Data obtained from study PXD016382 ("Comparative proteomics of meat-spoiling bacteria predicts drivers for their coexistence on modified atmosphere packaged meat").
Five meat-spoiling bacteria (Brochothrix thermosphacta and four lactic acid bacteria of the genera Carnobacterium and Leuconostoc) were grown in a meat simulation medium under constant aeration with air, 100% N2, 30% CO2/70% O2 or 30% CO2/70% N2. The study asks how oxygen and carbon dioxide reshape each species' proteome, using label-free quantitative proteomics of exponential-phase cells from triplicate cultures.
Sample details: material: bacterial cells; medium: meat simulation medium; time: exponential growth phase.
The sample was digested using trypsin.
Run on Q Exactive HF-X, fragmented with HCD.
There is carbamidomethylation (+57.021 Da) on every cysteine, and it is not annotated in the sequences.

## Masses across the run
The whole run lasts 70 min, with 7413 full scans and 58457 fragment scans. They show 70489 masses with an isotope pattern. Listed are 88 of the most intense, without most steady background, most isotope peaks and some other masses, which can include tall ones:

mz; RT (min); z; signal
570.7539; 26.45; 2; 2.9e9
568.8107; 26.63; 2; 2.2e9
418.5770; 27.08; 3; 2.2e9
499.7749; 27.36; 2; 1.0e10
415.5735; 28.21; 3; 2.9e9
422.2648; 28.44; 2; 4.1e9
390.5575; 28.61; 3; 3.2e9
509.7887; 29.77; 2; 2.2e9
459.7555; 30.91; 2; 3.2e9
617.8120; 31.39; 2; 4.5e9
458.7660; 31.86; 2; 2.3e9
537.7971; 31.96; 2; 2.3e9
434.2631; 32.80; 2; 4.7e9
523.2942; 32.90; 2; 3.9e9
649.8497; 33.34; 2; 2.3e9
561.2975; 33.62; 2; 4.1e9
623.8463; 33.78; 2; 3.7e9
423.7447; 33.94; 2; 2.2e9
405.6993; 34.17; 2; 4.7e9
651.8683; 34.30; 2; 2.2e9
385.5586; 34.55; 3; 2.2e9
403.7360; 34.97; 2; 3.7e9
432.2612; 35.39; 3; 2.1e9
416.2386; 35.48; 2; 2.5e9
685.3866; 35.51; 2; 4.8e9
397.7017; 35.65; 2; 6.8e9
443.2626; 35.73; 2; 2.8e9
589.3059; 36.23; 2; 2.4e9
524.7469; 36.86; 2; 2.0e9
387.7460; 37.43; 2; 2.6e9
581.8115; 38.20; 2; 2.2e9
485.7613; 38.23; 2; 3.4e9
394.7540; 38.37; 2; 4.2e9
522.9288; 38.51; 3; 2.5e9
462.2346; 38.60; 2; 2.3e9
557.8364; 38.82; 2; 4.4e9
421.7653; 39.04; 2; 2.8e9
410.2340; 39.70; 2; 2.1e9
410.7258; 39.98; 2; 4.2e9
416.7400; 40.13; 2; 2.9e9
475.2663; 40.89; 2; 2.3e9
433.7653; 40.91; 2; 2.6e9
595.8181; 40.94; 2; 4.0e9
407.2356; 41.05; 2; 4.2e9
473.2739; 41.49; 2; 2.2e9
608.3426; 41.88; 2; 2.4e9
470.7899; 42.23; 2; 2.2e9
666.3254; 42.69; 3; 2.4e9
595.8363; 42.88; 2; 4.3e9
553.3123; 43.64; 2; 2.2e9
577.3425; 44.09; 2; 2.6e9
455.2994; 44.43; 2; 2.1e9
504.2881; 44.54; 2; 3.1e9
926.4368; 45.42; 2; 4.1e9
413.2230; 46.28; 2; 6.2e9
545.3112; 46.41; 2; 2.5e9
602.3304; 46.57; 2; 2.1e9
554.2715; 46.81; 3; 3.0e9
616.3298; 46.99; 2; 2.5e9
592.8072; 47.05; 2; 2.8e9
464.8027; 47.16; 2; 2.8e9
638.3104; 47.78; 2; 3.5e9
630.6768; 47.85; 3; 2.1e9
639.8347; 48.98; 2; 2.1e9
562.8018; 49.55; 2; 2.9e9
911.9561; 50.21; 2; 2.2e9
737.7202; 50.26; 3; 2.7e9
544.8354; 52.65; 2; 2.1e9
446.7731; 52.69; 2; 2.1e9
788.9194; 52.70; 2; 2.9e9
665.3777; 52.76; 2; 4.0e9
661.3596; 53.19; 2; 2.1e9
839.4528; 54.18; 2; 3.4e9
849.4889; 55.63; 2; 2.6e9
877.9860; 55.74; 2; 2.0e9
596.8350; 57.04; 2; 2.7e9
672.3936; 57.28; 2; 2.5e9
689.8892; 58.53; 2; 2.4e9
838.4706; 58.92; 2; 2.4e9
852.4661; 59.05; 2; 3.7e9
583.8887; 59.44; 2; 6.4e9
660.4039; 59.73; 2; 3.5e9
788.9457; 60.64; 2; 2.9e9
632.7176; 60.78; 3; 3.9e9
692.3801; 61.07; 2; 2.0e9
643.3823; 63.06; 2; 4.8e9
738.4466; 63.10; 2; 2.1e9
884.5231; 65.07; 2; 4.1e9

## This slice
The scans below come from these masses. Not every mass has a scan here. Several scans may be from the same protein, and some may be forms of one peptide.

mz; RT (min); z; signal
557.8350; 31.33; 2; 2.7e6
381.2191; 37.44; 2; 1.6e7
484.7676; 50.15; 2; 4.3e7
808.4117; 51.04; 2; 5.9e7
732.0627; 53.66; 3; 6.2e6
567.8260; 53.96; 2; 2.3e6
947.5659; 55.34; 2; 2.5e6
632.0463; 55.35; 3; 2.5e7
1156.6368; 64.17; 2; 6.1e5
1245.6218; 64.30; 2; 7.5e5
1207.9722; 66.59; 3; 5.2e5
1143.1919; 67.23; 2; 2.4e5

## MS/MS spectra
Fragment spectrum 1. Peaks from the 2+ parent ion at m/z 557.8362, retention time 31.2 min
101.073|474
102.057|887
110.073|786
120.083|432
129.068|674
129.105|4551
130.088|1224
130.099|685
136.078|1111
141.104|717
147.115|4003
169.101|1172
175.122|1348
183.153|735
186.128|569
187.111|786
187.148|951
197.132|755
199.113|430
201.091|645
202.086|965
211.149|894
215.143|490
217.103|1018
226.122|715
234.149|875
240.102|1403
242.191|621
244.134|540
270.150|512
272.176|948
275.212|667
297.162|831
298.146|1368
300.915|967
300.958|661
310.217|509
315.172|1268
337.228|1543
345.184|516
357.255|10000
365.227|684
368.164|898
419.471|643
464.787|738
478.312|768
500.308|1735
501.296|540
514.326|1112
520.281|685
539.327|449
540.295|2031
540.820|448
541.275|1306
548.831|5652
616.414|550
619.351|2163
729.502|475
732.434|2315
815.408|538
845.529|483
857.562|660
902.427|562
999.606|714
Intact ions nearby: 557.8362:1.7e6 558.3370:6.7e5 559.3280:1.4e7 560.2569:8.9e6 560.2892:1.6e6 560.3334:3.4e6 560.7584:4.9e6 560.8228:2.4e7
Peptide call: no peptide assigned

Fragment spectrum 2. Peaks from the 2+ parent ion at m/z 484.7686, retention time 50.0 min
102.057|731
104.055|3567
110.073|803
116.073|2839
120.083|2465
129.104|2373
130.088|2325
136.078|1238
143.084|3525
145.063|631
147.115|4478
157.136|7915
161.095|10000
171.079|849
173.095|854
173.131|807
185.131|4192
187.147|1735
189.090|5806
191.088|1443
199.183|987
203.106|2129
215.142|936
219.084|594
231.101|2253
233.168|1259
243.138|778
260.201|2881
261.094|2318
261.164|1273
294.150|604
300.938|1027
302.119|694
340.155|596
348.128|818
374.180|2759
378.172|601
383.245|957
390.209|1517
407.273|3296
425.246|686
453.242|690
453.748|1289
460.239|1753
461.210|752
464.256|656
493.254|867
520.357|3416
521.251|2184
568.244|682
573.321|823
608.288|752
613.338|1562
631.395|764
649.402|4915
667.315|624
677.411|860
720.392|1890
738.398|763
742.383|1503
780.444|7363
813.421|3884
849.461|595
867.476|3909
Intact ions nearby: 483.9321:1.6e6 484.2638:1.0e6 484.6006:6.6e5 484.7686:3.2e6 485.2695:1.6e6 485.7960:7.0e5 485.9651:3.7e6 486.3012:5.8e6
Peptide call: TSMEIFIK - firm
Fragment annotation: 102.06 imm. E, 104.06 imm. M, 120.08 imm. F, 129.10 y1-H2O, 130.09 y1-NH3, 147.12 y1, 161.10 a2, 171.08 b2-H2O, 189.09 b2, 191.09 int SM-CO, 215.14 int EI-CO, 219.08 int SM, 233.17 int IF-CO, 243.14 int EI, 260.20 y2, 261.09 int ME, 261.16 int IF, 302.12 b3-H2O, 348.13 int SME, 374.18 int MEI, 390.21 int EIF, 407.27 y3, 461.21 int SMEI, 520.36 y4, 521.25 int MEIF, 631.40 y5-H2O, 649.40 y5, 780.44 y6, 849.46 y7-H2O, 867.48 y7

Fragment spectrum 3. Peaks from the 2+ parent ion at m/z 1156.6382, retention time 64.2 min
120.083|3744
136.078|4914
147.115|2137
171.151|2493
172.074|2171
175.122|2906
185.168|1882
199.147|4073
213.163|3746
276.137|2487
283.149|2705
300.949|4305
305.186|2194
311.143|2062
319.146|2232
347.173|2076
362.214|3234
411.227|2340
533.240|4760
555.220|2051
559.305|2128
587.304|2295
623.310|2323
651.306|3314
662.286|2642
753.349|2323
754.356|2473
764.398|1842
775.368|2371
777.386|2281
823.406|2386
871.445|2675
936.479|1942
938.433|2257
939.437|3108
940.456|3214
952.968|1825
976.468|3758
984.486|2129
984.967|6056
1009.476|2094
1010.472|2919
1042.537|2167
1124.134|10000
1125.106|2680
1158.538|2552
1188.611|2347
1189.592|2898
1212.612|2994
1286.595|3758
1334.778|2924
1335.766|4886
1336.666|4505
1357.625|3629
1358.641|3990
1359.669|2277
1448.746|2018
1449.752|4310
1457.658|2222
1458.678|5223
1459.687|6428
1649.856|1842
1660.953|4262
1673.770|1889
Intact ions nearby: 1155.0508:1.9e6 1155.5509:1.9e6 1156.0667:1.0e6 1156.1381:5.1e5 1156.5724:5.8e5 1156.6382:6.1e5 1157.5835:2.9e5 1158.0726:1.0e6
Peptide call: none found

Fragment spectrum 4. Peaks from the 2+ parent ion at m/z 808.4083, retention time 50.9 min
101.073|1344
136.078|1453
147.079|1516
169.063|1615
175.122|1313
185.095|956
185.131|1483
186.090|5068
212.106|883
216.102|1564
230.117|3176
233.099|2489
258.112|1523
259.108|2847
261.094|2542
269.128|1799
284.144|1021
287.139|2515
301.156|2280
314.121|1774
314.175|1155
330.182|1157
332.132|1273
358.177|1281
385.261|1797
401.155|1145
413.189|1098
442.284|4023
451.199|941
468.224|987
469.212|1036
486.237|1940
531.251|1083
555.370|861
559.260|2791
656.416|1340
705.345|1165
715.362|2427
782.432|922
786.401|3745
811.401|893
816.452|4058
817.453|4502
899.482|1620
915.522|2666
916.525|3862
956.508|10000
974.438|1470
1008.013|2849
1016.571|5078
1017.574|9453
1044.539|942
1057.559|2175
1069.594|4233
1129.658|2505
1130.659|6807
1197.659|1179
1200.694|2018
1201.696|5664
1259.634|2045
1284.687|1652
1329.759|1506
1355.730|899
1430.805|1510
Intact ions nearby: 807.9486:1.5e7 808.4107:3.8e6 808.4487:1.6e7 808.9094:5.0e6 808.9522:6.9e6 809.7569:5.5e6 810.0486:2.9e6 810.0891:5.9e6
Peptide call: EMASQLGLARPWEQ - firm
Fragment annotation: 101.07 imm. Q, 147.08 y1, 233.10 a2, 258.11 y2-H2O, 261.09 b2, 269.13 int ASQ-H2O, 287.14 int ASQ, 314.12 b3-H2O, 332.13 b3, 401.16 b4-H2O, 413.19 int PWE, 559.26 y4, 715.36 y5, 786.40 y6, 899.48 y7, 956.51 y8, 1057.56 b10, 1069.59 y9, 1197.66 y10, 1284.69 y11, 1355.73 y12

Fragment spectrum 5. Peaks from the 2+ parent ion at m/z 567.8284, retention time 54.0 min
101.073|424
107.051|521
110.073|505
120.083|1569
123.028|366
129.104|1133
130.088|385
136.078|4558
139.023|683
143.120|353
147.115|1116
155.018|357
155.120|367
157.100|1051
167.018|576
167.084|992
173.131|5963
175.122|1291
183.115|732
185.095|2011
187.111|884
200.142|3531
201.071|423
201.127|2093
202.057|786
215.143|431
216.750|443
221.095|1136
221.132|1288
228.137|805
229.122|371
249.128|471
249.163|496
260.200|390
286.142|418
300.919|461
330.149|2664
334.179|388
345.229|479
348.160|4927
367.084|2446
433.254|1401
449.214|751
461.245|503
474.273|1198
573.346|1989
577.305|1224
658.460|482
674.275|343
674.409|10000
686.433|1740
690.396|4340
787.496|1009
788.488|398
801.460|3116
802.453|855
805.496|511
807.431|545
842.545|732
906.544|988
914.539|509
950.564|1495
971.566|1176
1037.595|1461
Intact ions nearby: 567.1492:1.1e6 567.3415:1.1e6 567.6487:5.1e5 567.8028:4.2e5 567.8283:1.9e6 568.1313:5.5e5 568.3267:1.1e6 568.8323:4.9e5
Peptide call: PSYIPAFIAR - firm
Fragment annotation: 120.08 imm. F, 136.08 imm. Y, 157.10 a2, 167.08 b2-H2O, 175.12 y1, 185.10 b2, 330.15 b3-H2O, 348.16 b3, 433.25 a4, 461.25 b4, 674.41 y6, 787.50 y7, 950.56 y8, 1037.60 y9

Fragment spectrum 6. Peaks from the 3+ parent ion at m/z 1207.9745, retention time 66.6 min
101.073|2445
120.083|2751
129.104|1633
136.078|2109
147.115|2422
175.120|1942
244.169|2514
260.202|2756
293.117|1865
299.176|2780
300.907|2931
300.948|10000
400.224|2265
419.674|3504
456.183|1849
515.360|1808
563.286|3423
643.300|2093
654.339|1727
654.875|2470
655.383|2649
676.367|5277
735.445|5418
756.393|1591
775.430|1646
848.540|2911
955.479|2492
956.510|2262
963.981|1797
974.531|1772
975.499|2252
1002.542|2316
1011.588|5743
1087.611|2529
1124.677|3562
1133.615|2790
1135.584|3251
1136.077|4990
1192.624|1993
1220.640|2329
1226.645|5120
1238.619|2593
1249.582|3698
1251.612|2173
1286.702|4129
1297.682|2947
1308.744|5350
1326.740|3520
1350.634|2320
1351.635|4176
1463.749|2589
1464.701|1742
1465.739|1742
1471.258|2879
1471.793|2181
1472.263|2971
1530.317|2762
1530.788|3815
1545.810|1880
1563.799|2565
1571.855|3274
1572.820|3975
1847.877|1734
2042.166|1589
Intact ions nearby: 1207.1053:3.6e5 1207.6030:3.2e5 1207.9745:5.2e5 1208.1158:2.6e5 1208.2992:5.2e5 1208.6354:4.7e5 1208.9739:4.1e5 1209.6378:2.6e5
Peptide call: LGQTYGFDISRLAANTQEAFQWLYLGYLAAIK - tentative
Fragment annotation: 101.07 imm. Q, 120.08 imm. F, 129.10 y1-H2O, 136.08 imm. Y, 147.12 y1, 260.20 y2, 299.18 b3, 400.22 b4, 515.36 y5, 563.29 b5, 676.37 b12²⁺, 735.45 y7, 848.54 y8, 1011.59 y9, 1124.68 y10, 1136.08 y20²⁺, 1192.62 y21²⁺, 1220.64 b11-H2O, 1238.62 b11, 1463.75 b26-H2O²⁺, 1530.32 y27²⁺

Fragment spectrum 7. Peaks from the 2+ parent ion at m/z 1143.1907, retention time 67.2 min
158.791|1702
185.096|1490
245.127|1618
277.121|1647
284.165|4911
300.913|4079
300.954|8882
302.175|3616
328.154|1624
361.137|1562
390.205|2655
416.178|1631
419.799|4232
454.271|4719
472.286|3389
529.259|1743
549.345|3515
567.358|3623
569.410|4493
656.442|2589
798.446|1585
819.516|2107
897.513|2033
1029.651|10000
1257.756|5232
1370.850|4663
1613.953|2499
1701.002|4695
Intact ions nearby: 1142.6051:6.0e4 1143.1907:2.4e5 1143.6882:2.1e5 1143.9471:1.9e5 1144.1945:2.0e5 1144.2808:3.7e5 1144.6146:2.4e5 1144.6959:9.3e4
Peptide call: TTVIGISGSVLLDPIYSPVIIK - good
Fragment annotation: 185.10 b2-H2O, 284.17 b3-H2O, 302.18 b3, 454.27 b5-H2O, 472.29 b5, 567.36 b6-H2O, 569.41 y5, 656.44 y6, 798.45 b9-H2O, 819.52 y7, 897.51 b10-H2O, 1029.65 y9, 1257.76 y11, 1370.85 y12, 1613.95 y15, 1701.00 y16

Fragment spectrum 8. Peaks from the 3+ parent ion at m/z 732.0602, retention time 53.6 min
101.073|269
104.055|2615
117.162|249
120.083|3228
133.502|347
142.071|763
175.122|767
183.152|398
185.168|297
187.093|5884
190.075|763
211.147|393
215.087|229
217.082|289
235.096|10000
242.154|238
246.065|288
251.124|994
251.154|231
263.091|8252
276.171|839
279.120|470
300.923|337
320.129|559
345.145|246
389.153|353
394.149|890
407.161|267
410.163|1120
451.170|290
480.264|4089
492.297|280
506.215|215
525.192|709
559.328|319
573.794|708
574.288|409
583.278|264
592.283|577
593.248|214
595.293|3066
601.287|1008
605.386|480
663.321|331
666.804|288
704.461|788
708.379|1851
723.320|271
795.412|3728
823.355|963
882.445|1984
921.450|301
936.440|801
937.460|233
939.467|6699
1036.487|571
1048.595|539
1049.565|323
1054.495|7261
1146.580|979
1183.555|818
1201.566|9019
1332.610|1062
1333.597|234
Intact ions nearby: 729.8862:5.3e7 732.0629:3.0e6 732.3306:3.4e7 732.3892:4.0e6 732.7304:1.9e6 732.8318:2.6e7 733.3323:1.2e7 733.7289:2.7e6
Peptide call: LHLQLVSEQPLICMQQEK - good
Fragment annotation: 101.07 imm. Q, 104.06 imm. M, 251.15 b2, 492.30 b4, 573.79 y9²⁺, 605.39 b5, 663.32 y5, 704.46 b6, 823.36 y6, 936.44 y7, 1048.60 b9, 1146.58 y9
Probable second peptide in the scan: MMFDGSSIDGFTR [z=2] - 175.12 y1, 263.09 b2, 276.17 y2, 410.16 b3, 480.26 y4, 525.19 b4, 595.29 y5, 708.38 y6, 795.41 y7, 882.45 y8, 939.47 y9, 1054.50 y10, 1201.57 y11, 1332.61 y12

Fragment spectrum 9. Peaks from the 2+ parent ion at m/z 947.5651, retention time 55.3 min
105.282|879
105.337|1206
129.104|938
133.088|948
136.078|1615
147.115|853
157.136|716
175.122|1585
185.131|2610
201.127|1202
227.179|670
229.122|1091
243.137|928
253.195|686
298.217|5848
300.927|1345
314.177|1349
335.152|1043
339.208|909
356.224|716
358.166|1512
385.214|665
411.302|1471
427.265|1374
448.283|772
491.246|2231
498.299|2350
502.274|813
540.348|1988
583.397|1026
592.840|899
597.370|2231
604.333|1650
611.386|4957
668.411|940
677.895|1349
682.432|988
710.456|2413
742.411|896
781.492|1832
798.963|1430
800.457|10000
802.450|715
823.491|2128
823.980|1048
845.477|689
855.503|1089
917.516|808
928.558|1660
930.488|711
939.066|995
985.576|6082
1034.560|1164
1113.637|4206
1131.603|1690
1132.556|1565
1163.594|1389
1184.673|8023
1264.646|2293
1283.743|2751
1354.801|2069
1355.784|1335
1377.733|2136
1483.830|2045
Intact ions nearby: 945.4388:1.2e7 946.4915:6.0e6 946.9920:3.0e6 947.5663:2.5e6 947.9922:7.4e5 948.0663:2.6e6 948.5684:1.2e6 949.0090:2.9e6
Peptide call: ALLLEAVAQGKPVLGVCR - firm
Fragment annotation: 157.14 a2, 175.12 y1, 185.13 b2, 227.18 int LL, 243.14 int LE, 298.22 b3, 314.18 int LEA, 335.15 y2, 356.22 int LLE, 411.30 b4, 491.25 y4, 540.35 b5, 592.84 y11²⁺, 604.33 y5, 611.39 b6, 677.90 y13²⁺, 710.46 b7, 742.41 y14²⁺, 781.49 b8, 798.96 y15²⁺, 800.46 y7, 855.50 y16²⁺, 928.56 y8, 985.58 y9, 1113.64 y10, 1184.67 y11, 1283.74 y12, 1483.83 y14

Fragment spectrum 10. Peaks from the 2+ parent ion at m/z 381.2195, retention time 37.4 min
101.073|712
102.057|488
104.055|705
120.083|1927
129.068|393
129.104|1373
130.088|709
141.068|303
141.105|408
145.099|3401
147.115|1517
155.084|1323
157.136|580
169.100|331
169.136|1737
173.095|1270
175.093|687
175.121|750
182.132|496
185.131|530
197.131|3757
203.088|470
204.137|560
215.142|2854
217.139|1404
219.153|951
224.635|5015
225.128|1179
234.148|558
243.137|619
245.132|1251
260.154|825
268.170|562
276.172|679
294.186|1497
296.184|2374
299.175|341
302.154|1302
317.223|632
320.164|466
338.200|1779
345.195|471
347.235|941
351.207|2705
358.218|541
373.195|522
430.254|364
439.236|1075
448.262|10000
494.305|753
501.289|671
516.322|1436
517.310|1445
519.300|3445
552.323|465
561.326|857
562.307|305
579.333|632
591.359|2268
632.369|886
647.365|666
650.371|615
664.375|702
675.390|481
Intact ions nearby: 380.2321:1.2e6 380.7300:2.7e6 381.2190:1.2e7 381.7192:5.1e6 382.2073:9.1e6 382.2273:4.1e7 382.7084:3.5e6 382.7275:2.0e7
Peptide call: ELAPGFK - firm
Fragment annotation: 102.06 a1, 120.08 imm. F, 129.10 y1-H2O, 130.09 y1-NH3, 141.11 int AP-CO, 147.12 y1, 155.08 int PG, 157.14 int LA-CO, 169.10 int AP, 185.13 int LA, 215.14 a2, 224.64 y4²⁺, 225.13 b2-H2O, 243.14 b2, 260.15 y5²⁺, 276.17 y2-H2O, 294.19 y2, 302.15 int PGF, 351.21 y3, 373.20 int APGF, 430.25 y4-H2O, 448.26 y4, 519.30 y5

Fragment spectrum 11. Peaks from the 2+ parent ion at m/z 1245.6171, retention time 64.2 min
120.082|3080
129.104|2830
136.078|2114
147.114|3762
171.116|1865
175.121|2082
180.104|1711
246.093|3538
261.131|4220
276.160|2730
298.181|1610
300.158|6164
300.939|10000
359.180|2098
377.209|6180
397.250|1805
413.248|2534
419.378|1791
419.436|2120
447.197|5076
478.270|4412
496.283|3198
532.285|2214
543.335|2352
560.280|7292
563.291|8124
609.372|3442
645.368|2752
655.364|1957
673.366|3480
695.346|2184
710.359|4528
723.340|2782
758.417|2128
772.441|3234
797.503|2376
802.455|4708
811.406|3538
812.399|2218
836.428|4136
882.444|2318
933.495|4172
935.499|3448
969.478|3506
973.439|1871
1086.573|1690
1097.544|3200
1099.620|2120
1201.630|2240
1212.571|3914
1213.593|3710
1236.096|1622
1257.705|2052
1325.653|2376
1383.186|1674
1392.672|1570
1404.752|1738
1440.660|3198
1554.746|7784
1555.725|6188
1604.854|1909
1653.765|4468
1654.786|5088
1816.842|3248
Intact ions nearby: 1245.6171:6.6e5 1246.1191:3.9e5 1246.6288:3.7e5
Peptide call: IGELM[Oxidation]LYVNDLDQSATFWTEK selected as M+1 - fair; else IGELM[Oxidation]LYVN[Deamidated]DLDQSATFWTEK - speculative
Deamidation and a 13C precursor both add about 1 Da.
Fragment annotation (best match): 120.08 imm. F, 129.10 y1-H2O, 136.08 imm. Y, 147.11 y1, 171.12 b2, 261.13 int LM[Oxidation], 276.16 y2, 300.16 b3, 377.21 y3, 413.25 b4, 447.20 int GELM[Oxidation], 496.28 b5-CH4SO, 532.29 a5, 560.28 b5, 563.29 y4, 609.37 b6-CH4SO, 645.37 a6, 655.36 b6-H2O, 673.37 b6, 710.36 y5, 811.41 y6, 836.43 b7, 882.44 y7, 935.50 b8, 969.48 y8, 1097.54 y9, 1212.57 y10, 1236.10 p-H2O²⁺, 1325.65 y11, 1392.67 b12, 1440.66 y12, 1554.75 y13, 1653.77 y14, 1816.84 y15

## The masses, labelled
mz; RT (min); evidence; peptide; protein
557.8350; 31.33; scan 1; unknown; -
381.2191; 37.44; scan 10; ELAPGFK; Gamma-glutamyl-gamma-aminobutyrate hydrolase (A0A1D2KN93)
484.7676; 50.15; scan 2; TSMEIFIK; ykhA
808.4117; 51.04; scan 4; EMASQLGLARPWEQ; ykhA
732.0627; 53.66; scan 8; LHLQLVSEQPLICMQQEK; holB
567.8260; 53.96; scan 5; PSYIPAFIAR; Gamma-glutamyl-gamma-aminobutyrate hydrolase (A0A1D2KN93)
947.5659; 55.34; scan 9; ALLLEAVAQGKPVLGVCR; Gamma-glutamyl-gamma-aminobutyrate hydrolase (A0A1D2KN93)
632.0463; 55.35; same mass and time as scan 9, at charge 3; ALLLEAVAQGKPVLGVCR; Gamma-glutamyl-gamma-aminobutyrate hydrolase (A0A1D2KN93)
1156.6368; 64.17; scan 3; unknown; -
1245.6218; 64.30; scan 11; IGELM[Oxidation]LYVNDLDQSATFWTEK selected as M+1 (uncertain); Glyoxalase/bleomycin resistance/extradiol dioxygenase family protein (A0A1D2LUW3)
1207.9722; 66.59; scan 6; LGQTYGFDISRLAANTQEAFQWLYLGYLAAIK (only a guess); -
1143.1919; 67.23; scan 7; TTVIGISGSVLLDPIYSPVIIK; Gamma-glutamyl-gamma-aminobutyrate hydrolase (A0A1D2KN93)

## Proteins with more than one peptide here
- Scans 2 and 4: 2 peptides of Acyl-CoA thioesterase (ykhA, A0A1D2JWZ4). These scans cover residues 86-93 and 159-172 of its 172 residues.
- Scans 5, 7, 9 and 10: 4 peptides of Gamma-glutamyl-gamma-aminobutyrate hydrolase (BTBSAS_10167, A0A1D2KN93). These scans cover residues 2-23, 50-59, 97-114 and 183-189 of its 240 residues.